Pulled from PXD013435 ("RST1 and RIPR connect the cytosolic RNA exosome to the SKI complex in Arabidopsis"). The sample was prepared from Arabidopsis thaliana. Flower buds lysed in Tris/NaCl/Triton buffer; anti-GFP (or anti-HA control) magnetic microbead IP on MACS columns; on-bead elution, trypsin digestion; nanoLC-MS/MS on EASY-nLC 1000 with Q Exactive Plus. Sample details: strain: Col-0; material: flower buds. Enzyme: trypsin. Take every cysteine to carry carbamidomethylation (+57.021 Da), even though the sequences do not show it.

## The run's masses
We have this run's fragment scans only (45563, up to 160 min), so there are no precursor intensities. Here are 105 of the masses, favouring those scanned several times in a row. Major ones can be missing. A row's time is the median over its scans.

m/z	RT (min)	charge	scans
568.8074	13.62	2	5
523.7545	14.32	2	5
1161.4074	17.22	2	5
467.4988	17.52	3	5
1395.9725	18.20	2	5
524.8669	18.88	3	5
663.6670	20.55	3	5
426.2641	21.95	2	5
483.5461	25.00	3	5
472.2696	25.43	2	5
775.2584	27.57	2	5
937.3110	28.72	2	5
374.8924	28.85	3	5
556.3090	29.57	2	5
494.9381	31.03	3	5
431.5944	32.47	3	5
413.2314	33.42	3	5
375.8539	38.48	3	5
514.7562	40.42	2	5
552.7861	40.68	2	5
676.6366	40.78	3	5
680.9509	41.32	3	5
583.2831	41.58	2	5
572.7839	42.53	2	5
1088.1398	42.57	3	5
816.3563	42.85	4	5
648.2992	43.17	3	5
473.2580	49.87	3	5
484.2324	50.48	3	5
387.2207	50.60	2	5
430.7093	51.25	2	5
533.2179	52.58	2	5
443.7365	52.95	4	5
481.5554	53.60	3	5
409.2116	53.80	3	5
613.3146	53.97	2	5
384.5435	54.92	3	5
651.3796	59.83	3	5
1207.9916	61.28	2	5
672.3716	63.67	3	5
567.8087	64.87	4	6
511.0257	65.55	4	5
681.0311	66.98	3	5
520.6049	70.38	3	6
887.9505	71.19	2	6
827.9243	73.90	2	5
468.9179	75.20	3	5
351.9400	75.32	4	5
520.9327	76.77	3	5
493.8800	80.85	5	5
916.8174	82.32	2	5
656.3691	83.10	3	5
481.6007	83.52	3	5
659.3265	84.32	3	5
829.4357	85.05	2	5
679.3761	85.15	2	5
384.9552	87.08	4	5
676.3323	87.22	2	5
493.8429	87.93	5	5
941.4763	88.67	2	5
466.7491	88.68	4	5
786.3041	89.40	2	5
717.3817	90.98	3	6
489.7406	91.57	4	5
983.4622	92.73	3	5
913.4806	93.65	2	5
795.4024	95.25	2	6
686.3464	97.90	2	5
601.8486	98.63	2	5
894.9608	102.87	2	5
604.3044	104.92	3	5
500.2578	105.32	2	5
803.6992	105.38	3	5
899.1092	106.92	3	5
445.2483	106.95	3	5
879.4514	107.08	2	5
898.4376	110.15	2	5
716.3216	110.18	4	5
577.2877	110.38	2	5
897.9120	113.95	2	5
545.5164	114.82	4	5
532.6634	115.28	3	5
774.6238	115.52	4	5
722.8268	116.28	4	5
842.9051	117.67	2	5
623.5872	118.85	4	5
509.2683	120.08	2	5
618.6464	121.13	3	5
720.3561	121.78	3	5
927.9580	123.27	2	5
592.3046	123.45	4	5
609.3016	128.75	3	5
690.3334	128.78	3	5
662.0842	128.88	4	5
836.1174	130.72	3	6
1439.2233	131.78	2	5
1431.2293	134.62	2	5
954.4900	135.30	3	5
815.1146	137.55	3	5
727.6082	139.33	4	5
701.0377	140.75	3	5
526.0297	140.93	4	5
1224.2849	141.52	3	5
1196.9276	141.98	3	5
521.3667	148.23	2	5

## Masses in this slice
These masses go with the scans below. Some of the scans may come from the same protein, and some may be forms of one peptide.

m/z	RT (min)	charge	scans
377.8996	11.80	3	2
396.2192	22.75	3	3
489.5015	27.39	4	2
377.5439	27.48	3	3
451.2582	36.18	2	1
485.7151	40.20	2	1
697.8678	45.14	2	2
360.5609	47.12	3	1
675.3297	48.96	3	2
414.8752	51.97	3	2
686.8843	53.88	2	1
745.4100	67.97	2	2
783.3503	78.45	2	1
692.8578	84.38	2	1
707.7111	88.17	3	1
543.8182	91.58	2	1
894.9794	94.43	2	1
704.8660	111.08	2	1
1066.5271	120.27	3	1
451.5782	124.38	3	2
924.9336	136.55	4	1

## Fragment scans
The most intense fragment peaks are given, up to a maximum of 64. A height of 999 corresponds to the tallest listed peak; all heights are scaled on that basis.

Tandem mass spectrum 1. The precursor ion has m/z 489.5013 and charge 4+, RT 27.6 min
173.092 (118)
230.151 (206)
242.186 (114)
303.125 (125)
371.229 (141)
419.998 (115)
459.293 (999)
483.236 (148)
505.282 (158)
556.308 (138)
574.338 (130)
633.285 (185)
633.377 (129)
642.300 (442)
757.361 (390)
Sequence: LKEASETDHQSGVNPSKK (confidence 90%)
Protein: Syntaxin-22 (SYP22, P93654)
Identified fragments:
459.293  y4
230.151  y4++
757.361  y14++
242.186  b2
371.229  b3
642.300  b12++
556.308  y5-NH3
633.285  b12-H2O++

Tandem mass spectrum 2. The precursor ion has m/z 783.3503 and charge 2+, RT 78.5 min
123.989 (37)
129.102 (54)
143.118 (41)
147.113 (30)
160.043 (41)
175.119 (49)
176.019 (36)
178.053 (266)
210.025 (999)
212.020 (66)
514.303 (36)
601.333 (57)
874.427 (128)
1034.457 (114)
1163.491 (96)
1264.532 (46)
Sequence: GIMTECGTDSPIER (confidence 99%)
Protein: E3 ubiquitin-protein ligase At4g11680 (At4g11680, Q93Z92)
Identified fragments:
175.119  y1
514.303  y4
601.333  y5
874.427  y8
1034.457  y9
1163.491  y10
1264.532  y11
143.118  a2

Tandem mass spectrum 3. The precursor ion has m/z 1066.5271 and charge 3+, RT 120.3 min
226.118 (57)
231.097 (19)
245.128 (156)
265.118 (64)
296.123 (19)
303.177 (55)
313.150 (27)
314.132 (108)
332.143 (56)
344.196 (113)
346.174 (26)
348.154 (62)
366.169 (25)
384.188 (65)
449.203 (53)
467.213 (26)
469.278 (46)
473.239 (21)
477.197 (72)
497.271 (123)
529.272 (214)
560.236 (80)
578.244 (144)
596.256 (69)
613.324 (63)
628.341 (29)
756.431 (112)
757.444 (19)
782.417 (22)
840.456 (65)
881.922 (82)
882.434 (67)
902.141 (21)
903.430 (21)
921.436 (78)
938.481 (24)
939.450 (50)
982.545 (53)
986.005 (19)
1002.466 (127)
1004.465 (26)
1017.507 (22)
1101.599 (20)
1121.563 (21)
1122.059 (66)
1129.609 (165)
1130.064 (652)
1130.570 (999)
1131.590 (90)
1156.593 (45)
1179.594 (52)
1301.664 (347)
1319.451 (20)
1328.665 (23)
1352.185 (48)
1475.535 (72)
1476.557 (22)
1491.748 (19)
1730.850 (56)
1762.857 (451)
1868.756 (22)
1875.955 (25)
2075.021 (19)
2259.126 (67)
Sequence: ETTYTPFVPQSALPSSYTAGEVDKVPEQR (confidence 99%)
Protein: Syntaxin-22 (SYP22, P93654)
Identified fragments:
303.177  y2
529.272  y4
628.341  y5
756.431  y6
1156.593  y10
1328.665  y12
1491.748  y13
1762.857  y16
881.922  y16++
1875.955  y17
938.481  y17++
1017.507  y19++
2259.126  y21
1130.064  y21++
1179.594  y22++
1301.664  y24++
1352.185  y25++
231.097  b2
332.143  b3
596.256  b5
939.450  b8
1121.563  y21-NH3++
314.132  b3-H2O
477.197  b4-H2O
578.244  b5-H2O
921.436  b8-H2O
226.118  internal PQ
245.128  internal PF
265.118  internal TY
313.150  internal PQS
344.196  internal PFV
346.174  internal TPF
384.188  internal PQSA
467.213  internal TTYT
497.271  internal PQSAL
1130.570  y21++ isotope

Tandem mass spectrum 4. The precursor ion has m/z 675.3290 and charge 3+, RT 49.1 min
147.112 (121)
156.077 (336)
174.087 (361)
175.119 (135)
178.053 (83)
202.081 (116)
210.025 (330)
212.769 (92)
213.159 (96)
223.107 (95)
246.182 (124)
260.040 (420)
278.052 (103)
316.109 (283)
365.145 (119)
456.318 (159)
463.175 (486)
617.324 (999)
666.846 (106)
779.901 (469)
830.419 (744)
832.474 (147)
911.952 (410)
Sequence: NSYTCEATHKTSTSPIVK (confidence 90%)
Identified fragments:
147.112  y1
246.182  y2
456.318  y4
832.474  y8
779.901  y14++
830.419  y15++
911.952  y16++
202.081  b2
365.145  b3
174.087  a2
213.159  internal IV

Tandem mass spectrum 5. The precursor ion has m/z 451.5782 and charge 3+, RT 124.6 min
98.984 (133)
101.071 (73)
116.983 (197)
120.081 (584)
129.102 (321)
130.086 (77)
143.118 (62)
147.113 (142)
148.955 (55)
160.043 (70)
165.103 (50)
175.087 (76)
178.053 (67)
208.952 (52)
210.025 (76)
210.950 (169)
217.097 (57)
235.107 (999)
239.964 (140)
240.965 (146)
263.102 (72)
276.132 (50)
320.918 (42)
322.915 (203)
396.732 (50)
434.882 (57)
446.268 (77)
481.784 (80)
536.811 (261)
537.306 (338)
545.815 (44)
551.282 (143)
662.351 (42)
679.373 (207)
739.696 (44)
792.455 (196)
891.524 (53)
Sequence: DFQAVLKEFQK (confidence 99%)
Protein: Syntaxin-22 (SYP22, P93654) (or a close relative)
Identified fragments:
147.113  y1
551.282  y4
679.373  y5
792.455  y6
396.732  y6++
891.524  y7
446.268  y7++
481.784  y8++
545.815  y9++
263.102  b2
129.102  y1-H2O
130.086  y1-NH3
662.351  y5-NH3
536.811  y9-H2O++
537.306  y9-NH3++
235.107  a2
276.132  internal FQ
101.071  Q immonium
120.081  F immonium

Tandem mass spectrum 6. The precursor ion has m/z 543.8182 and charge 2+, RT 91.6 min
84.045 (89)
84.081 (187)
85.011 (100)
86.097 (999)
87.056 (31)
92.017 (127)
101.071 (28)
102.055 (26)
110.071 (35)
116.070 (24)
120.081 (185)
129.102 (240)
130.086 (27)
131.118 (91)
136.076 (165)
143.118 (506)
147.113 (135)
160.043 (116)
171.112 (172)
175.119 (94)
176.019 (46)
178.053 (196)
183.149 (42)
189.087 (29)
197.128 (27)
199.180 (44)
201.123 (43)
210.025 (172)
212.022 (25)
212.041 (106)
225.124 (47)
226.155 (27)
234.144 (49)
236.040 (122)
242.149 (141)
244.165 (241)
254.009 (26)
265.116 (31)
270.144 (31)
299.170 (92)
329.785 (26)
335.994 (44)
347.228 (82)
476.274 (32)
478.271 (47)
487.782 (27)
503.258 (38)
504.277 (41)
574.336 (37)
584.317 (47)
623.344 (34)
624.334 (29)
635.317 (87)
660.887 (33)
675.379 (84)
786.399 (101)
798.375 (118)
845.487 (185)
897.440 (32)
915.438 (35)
Sequence: IQGIGAGFVPK (confidence 70%)
Protein: Cysteine synthase, chloroplastic/chromoplastic (OASB, P47999), if the peptide is right
Identified fragments:
147.113  y1
244.165  y2
675.379  y7
845.487  y9
242.149  b2
299.170  b3
129.102  y1-H2O
130.086  y1-NH3
226.155  y2-H2O
225.124  b2-NH3
84.045  Q-NH3 immonium
84.081  K-NH3 immonium
86.097  L/I immonium
101.071  Q immonium
120.081  F immonium

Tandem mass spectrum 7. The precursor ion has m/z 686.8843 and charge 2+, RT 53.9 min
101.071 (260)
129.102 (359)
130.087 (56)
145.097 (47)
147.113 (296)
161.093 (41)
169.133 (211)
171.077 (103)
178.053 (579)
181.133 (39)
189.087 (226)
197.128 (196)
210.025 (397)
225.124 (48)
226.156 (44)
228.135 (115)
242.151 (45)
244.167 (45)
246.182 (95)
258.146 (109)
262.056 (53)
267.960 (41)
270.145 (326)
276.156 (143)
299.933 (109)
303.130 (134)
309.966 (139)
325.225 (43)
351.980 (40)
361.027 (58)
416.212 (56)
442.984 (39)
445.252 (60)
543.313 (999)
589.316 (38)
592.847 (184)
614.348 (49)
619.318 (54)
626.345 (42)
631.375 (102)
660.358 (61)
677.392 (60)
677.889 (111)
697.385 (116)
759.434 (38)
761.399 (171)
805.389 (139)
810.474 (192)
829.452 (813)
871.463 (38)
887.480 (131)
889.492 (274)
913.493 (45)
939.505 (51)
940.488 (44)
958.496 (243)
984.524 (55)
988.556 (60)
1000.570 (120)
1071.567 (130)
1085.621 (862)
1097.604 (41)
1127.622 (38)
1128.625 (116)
Sequence: STVPVKTAEAIEK (confidence 90%)
Protein: UDP-glucose 6-dehydrogenase 2 (UGD2, Q9LIA8) (or a close relative)
Identified fragments:
147.113  y1
276.156  y2
589.316  y5
660.358  y6
761.399  y7
889.492  y8
445.252  y8++
988.556  y9
1085.621  y10
543.313  y10++
592.847  y11++
189.087  b2
913.493  b9
984.524  b10
1097.604  b11
129.102  y1-H2O
130.087  y1-NH3
258.146  y2-H2O
171.077  b2-H2O
270.145  b3-H2O
161.093  a2
677.889  precursor-H2O++
169.133  internal VP-CO
197.128  internal VP
325.225  internal PVK
626.345  internal PVKTAE
Another precursor seems to contribute: SSQIEPISTQQR (2+), giving b3 303.130, b4 416.212, y5 619.318, y7 829.452, y8 958.496

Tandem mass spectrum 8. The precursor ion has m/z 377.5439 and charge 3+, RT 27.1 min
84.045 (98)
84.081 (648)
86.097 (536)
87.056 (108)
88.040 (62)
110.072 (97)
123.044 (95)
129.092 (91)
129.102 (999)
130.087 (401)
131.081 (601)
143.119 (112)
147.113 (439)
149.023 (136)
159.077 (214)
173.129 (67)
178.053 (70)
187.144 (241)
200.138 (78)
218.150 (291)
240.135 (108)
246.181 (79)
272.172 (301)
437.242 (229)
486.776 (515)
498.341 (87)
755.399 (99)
Sequence: SAVIRAEGEAK (confidence 90%)
Protein: Prohibitin-6, mitochondrial (PHB6, Q9SIL6)
Identified fragments:
147.113  y1
218.150  y2
437.242  y8++
486.776  y9++
159.077  b2
129.102  y1-H2O
130.087  y1-NH3
200.138  y2-H2O
240.135  b3-H2O
131.081  a2
84.045  E-H2O immonium
84.081  K-NH3 immonium
86.097  L/I immonium

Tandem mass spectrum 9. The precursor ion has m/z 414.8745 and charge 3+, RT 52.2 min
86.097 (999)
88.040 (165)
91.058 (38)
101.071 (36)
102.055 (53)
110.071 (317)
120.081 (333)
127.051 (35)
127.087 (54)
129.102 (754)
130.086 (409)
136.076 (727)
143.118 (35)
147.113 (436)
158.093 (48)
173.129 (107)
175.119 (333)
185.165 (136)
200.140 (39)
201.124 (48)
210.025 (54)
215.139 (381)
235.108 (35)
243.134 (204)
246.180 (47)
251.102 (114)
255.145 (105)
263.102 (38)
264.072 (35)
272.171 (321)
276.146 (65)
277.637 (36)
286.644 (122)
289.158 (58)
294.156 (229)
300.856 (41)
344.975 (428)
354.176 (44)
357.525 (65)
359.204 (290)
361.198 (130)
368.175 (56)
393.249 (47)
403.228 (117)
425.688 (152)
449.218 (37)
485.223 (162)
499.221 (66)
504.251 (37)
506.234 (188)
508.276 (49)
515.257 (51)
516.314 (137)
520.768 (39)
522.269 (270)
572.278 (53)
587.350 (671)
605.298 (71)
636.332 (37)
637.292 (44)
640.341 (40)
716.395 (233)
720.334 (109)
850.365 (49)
Sequence: GDRKDYDFVK (confidence 99%)
Protein: Chloroplast stem-loop binding protein of 41 kDa b, chloroplastic (CSP41B, Q9SA52)
Identified fragments:
147.113  y1
246.180  y2
393.249  y3
508.276  y4
357.525  y8+++
572.278  b5
286.644  b5++
368.175  b6++
850.365  b7
425.688  b7++
499.221  b8++
129.102  y1-H2O
130.086  y1-NH3
449.218  y7-NH3++
277.637  b5-H2O++
515.257  internal DRKD
88.040  D immonium
120.081  F immonium
136.076  Y immonium

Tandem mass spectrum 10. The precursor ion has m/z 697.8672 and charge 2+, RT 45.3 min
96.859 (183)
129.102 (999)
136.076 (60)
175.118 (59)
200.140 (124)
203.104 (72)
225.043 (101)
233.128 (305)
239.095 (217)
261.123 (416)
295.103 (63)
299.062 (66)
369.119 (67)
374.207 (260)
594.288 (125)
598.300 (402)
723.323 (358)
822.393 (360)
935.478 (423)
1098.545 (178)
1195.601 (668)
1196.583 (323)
Sequence: AKPYLVESTSGSR (confidence 99%)
Protein: Prohibitin-6, mitochondrial (PHB6, Q9SIL6)
Identified fragments:
175.118  y1
594.288  y6
723.323  y7
822.393  y8
935.478  y9
1098.545  y10
1195.601  y11
598.300  y11++
200.140  b2
233.128  internal PY-CO
261.123  internal PY
374.207  internal PYL
136.076  Y immonium

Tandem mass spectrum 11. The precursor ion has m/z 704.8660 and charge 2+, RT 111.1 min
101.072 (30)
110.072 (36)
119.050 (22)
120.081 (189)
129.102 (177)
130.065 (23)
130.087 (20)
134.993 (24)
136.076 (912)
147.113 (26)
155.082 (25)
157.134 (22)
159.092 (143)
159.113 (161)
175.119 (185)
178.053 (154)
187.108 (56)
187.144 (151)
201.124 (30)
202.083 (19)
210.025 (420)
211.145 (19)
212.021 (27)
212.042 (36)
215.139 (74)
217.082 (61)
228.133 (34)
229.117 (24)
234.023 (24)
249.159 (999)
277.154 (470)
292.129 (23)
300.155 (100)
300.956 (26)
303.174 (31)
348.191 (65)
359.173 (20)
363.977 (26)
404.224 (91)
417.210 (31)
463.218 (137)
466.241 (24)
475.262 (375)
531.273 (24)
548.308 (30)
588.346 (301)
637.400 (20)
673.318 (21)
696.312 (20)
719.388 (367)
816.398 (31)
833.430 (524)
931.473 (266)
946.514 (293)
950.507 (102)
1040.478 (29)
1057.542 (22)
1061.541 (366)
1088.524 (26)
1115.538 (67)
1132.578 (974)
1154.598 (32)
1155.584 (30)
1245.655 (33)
Sequence: YLADLNMIATQR (confidence 99%)
Protein: HTH OST-type domain-containing protein (AN1_LOCUS7921, A0A654ET42)
Identified fragments:
175.119  y1
303.174  y2
404.224  y3
475.262  y4
588.346  y5
719.388  y6
833.430  y7
946.514  y8
1061.541  y9
531.273  y9++
1132.578  y10
1245.655  y11
277.154  b2
348.191  b3
463.218  b4
816.398  y7-NH3
673.318  b6-NH3
249.159  a2
201.124  internal DL-CO
228.133  internal LN
229.117  internal DL
300.155  internal LAD
359.173  internal LNM
101.072  Q immonium
136.076  Y immonium

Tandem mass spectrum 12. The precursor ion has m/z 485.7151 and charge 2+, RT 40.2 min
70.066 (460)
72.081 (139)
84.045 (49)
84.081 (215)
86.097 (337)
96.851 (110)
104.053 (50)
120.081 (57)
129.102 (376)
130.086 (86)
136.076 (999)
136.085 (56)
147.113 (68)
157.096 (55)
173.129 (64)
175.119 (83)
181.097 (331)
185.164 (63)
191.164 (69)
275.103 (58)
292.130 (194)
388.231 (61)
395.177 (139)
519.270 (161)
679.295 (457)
Sequence: YQCMVNR (confidence 98%)
Protein: Post-GPI attachment to proteins factor 3 (At1g16560, Q9FX73)
Identified fragments:
175.119  y1
388.231  y3
519.270  y4
679.295  y5
292.130  b2
275.103  b2-NH3
72.081  V immonium
84.045  Q-NH3 immonium
104.053  M immonium
136.076  Y immonium

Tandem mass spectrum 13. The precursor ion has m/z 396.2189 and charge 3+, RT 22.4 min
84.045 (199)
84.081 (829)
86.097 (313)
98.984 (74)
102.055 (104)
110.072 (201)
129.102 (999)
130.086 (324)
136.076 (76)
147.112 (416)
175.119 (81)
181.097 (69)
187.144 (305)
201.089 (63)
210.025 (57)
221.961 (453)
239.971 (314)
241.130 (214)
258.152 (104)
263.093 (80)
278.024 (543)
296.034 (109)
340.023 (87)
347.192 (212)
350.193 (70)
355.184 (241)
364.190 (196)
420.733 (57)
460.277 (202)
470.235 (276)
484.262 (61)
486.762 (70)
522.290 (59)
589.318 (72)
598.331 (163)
Sequence: TRPDKELAEK (confidence 99%)
Protein: Protein TIC110, chloroplastic (TIC110, Q8LPR9)
Identified fragments:
147.112  y1
347.192  y3
460.277  y4
589.318  y5
470.235  b4
598.331  b5
364.190  b6++
420.733  b7++
129.102  y1-H2O
130.086  y1-NH3
241.130  b2-NH3
355.184  b6-H2O++
84.045  E-H2O immonium
84.081  K-NH3 immonium
86.097  L/I immonium
102.055  E immonium

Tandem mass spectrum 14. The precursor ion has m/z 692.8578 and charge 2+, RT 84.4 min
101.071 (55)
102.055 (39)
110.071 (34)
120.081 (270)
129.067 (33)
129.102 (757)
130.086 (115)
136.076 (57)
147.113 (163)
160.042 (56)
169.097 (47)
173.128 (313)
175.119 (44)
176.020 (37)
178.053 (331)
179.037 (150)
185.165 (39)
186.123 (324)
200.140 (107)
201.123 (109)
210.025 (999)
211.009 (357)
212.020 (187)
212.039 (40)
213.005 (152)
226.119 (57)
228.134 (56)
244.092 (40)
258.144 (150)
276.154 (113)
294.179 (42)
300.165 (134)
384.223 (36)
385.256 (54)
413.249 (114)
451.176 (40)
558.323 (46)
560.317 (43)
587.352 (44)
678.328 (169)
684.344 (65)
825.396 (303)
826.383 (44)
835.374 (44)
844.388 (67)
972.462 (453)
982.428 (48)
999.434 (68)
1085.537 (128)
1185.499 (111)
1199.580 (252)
Sequence: GKNLFFSTDVEK (confidence 99%)
Protein: UDP-glucose 6-dehydrogenase 2 (UGD2, Q9LIA8) (or a close relative)
Identified fragments:
147.113  y1
276.154  y2
678.328  y6
825.396  y7
972.462  y8
1085.537  y9
1199.580  y10
186.123  b2
300.165  b3
413.249  b4
560.317  b5
129.102  y1-H2O
130.086  y1-NH3
258.144  y2-H2O
169.097  b2-NH3
385.256  a4
684.344  precursor-NH3++
102.055  E immonium
120.081  F immonium

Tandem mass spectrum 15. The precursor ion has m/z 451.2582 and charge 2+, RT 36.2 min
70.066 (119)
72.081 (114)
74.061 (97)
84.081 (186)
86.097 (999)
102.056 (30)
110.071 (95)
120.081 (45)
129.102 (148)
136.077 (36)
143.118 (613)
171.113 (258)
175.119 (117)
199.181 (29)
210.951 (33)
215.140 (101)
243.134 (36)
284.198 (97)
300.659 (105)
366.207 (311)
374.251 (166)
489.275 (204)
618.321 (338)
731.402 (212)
Sequence: GLLEDKAR (confidence 99%)
Protein: UDP-glucose 6-dehydrogenase 2 (UGD2, Q9LIA8)
Identified fragments:
175.119  y1
374.251  y3
489.275  y4
618.321  y5
731.402  y6
366.207  y6++
171.113  b2
284.198  b3
300.659  y5-H2O++
143.118  a2
215.140  internal LE-CO
243.134  internal LE
84.081  K-NH3 immonium
86.097  L/I immonium
102.056  E immonium

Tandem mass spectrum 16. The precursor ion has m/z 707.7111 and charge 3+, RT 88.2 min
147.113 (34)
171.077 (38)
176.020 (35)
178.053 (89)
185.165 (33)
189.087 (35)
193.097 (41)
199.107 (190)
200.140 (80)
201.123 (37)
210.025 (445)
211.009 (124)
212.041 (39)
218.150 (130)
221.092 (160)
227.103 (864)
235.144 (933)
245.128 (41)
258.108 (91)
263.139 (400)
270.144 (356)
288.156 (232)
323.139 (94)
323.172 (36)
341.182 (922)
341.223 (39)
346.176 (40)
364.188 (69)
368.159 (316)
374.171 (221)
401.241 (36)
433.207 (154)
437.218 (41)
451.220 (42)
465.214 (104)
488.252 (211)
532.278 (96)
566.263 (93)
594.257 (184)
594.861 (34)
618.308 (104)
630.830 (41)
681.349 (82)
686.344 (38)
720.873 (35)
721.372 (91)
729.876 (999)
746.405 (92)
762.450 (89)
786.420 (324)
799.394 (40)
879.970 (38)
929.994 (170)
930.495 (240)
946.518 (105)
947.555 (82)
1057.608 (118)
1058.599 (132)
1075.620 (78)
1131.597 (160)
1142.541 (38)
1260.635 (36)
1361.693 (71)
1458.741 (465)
Sequence: YVTSVLPTEGQSLKGDEVAK (confidence 99%)
Protein: Protein TIC110, chloroplastic (TIC110, Q8LPR9)
Identified fragments:
147.113  y1
218.150  y2
618.308  y6
746.405  y7
946.518  y9
1131.597  y11
1260.635  y12
630.830  y12++
1361.693  y13
681.349  y13++
1458.741  y14
729.876  y14++
786.420  y15++
929.994  y18++
263.139  b2
364.188  b3
451.220  b4
200.140  y2-H2O
201.123  y2-NH3
720.873  y14-H2O++
721.372  y14-NH3++
245.128  b2-H2O
346.176  b3-H2O
433.207  b4-H2O
532.278  b5-H2O
235.144  a2
171.077  internal TS-H2O
189.087  internal TS
199.107  internal PT
270.144  internal VTS-H2O
288.156  internal VTS
401.241  internal TSVL
930.495  y18++ isotope

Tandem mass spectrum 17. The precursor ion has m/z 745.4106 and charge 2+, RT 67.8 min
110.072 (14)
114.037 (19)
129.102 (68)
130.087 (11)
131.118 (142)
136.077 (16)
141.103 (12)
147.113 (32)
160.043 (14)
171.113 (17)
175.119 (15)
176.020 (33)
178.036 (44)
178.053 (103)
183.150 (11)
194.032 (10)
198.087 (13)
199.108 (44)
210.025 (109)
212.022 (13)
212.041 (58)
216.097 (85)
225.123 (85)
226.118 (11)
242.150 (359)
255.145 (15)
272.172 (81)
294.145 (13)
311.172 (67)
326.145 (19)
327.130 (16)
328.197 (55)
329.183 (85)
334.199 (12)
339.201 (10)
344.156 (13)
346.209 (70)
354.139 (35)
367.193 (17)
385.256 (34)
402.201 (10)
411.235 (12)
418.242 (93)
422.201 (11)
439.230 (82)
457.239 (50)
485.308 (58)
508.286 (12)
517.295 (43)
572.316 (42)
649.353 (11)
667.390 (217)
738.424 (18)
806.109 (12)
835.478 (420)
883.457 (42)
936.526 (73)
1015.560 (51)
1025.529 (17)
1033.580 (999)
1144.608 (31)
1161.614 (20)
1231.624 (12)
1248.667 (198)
Sequence: LQSQPTPAPGQLPR (confidence 99%)
Protein: Mitochondrial carnitine/acylcarnitine carrier-like protein (BOU, Q93XM7)
Identified fragments:
175.119  y1
272.172  y2
385.256  y3
667.390  y6
738.424  y7
835.478  y8
418.242  y8++
936.526  y9
1033.580  y10
517.295  y10++
1248.667  y12
242.150  b2
329.183  b3
457.239  b4
255.145  y2-NH3
1015.560  y10-H2O
508.286  y10-H2O++
1144.608  y11-NH3
572.316  y11-H2O++
225.123  b2-NH3
311.172  b3-H2O
439.230  b4-H2O
171.113  internal PT-CO
198.087  internal QS-H2O
199.108  internal PT
216.097  internal QS
226.118  internal QP
326.145  internal QSQ-H2O
339.201  internal QLP
344.156  internal QSQ

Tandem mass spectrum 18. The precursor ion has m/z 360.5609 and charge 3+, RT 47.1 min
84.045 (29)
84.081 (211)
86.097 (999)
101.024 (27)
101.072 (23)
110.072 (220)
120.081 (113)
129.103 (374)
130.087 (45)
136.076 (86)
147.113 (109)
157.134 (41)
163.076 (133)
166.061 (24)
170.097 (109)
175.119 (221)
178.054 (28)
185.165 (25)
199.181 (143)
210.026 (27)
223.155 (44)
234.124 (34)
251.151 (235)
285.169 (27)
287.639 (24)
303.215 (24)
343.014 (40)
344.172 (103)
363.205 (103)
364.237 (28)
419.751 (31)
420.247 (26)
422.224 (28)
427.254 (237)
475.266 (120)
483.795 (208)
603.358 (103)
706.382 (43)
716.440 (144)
Sequence: ILHLKGDRK (confidence 99%)
Protein: Chloroplast stem-loop binding protein of 41 kDa b, chloroplastic (CSP41B, Q9SA52)
Identified fragments:
147.113  y1
303.215  y2
475.266  y4
603.358  y5
716.440  y6
427.254  y7++
483.795  y8++
364.237  b3
129.103  y1-H2O
130.087  y1-NH3
199.181  a2
223.155  internal LH-CO
251.151  internal LH
84.081  K-NH3 immonium
86.097  L/I immonium
110.072  H immonium

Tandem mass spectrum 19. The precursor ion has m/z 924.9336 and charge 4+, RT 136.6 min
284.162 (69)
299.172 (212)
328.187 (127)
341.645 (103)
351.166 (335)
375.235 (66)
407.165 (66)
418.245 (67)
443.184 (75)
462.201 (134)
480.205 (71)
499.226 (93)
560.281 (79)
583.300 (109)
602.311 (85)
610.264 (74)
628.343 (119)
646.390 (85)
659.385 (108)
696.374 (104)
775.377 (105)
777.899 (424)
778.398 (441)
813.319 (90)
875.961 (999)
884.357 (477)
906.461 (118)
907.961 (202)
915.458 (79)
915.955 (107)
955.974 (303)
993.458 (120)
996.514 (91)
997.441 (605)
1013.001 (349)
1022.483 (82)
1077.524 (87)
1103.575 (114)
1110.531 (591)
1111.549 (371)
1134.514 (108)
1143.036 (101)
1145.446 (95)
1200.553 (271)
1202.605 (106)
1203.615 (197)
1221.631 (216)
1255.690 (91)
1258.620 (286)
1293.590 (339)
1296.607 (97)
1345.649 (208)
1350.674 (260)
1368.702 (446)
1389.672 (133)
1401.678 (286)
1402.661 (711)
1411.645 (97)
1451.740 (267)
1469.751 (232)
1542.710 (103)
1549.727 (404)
Sequence: HSSTDGPMAILWDMENCPVPSDVRPEDVASNIR via the M+1 peak (confidence 90%)
Protein: HTH OST-type domain-containing protein (AN1_LOCUS7921, A0A654ET42)
Identified fragments:
659.385  y6
1255.690  y11
628.343  y11++
777.899  y14++
875.961  y16++
955.974  y17++
1013.001  y18++
1077.524  y19++
1143.036  y20++
1200.553  y21++
1293.590  y22++
341.645  b7++
813.319  b8
407.165  b8++
884.357  b9
997.441  b10
499.226  b10++
1110.531  b11
1296.607  b12
1411.645  b13
1134.514  y20-NH3++
284.162  internal VPS
778.398  y14++ isotope

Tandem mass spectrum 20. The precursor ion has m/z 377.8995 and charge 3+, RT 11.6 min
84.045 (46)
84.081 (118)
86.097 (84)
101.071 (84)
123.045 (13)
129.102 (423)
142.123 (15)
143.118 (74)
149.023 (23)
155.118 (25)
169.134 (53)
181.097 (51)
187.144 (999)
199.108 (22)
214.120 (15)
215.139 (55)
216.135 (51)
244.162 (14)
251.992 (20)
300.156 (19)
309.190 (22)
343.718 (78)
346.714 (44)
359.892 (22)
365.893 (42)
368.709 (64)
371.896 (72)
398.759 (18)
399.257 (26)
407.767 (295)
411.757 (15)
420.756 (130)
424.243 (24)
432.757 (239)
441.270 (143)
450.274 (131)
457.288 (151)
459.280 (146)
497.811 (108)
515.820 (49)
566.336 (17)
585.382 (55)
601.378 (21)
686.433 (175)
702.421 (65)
Sequence: no reliable match

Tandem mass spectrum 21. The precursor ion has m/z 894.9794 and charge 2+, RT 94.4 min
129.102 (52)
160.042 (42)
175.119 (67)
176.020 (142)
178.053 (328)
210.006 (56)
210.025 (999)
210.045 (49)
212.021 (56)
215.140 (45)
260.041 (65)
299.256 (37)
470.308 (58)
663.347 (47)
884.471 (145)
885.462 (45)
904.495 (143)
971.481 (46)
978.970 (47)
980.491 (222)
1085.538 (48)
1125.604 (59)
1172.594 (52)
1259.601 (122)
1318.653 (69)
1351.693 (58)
Sequence: VLTRPMADQLPEVYR via the M+1 peak (confidence 90%)
Protein: Prohibitin-6, mitochondrial (PHB6, Q9SIL6)
Identified fragments:
175.119  y1
663.347  y5
904.495  y7
1318.653  y11
470.308  b4
884.471  b8
1125.604  b10
1351.693  b12
885.462  precursor-H2O++

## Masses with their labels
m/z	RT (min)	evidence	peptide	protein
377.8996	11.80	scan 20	unlabelled	-
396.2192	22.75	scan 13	TRPDKELAEK	TIC110
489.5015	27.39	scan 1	LKEASETDHQSGVNPSKK	SYP22
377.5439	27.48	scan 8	SAVIRAEGEAK	PHB6
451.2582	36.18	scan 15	GLLEDKAR	UGD2
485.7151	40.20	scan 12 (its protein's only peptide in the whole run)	YQCMVNR	Post-GPI attachment to proteins factor 3 (Q9FX73) (rests on one peptide)
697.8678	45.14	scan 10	AKPYLVESTSGSR	PHB6
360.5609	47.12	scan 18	ILHLKGDRK	CSP41B
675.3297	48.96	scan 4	NSYTCEATHKTSTSPIVK	-
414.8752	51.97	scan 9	GDRKDYDFVK	CSP41B
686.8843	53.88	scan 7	STVPVKTAEAIEK	UGD2 (or a close relative)
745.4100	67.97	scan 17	LQSQPTPAPGQLPR	BOU
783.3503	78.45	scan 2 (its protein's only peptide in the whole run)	GIMTECGTDSPIER	At4g11680 (rests on one peptide)
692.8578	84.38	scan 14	GKNLFFSTDVEK	UGD2 (or a close relative)
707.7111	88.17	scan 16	YVTSVLPTEGQSLKGDEVAK	TIC110
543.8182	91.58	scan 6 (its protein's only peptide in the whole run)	IQGIGAGFVPK (uncertain)	OASB, if the peptide is right (rests on one peptide)
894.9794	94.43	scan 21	VLTRPMADQLPEVYR via the M+1 peak	PHB6
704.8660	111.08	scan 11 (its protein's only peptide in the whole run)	YLADLNMIATQR	HTH OST-type domain-containing protein (A0A654ET42) (rests on one peptide)
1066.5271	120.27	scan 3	ETTYTPFVPQSALPSSYTAGEVDKVPEQR	SYP22
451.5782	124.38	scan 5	DFQAVLKEFQK	SYP22 (or a close relative)
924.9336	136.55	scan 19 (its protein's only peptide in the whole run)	HSSTDGPMAILWDMENCPVPSDVRPEDVASNIR via the M+1 peak	HTH OST-type domain-containing protein (A0A654ET42) (rests on one peptide)

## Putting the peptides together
- Scans 1, 3 and 5: 3 peptides of Syntaxin-22 (SYP22, P93654). These scans cover residues 80-97, 106-116 and 125-153 of its 268 residues. 1 of the peptides could also come from a close relative.
- Scans 7, 14 and 15: 3 peptides of UDP-glucose 6-dehydrogenase 2 (UGD2, Q9LIA8). These scans cover residues 63-74, 127-139 and 352-359 of its 480 residues. 2 of the peptides could also come from a close relative.
- Scans 8, 10 and 21: 3 peptides of Prohibitin-6, mitochondrial (PHB6, Q9SIL6). These scans cover residues 78-90, 101-115 and 216-226 of its 286 residues.
- Scans 9 and 18: 2 peptides of Chloroplast stem-loop binding protein of 41 kDa b, chloroplastic (CSP41B, Q9SA52). These scans cover residues 109-123 of its 378 residues.
- Scans 11 and 19: 2 peptides of HTH OST-type domain-containing protein (AN1_LOCUS7921, A0A654ET42). These scans cover residues 32-76 of its 490 residues.
- Scans 13 and 16: 2 peptides of Protein TIC110, chloroplastic (TIC110, Q8LPR9). These scans cover residues 196-215 and 688-697 of its 1016 residues.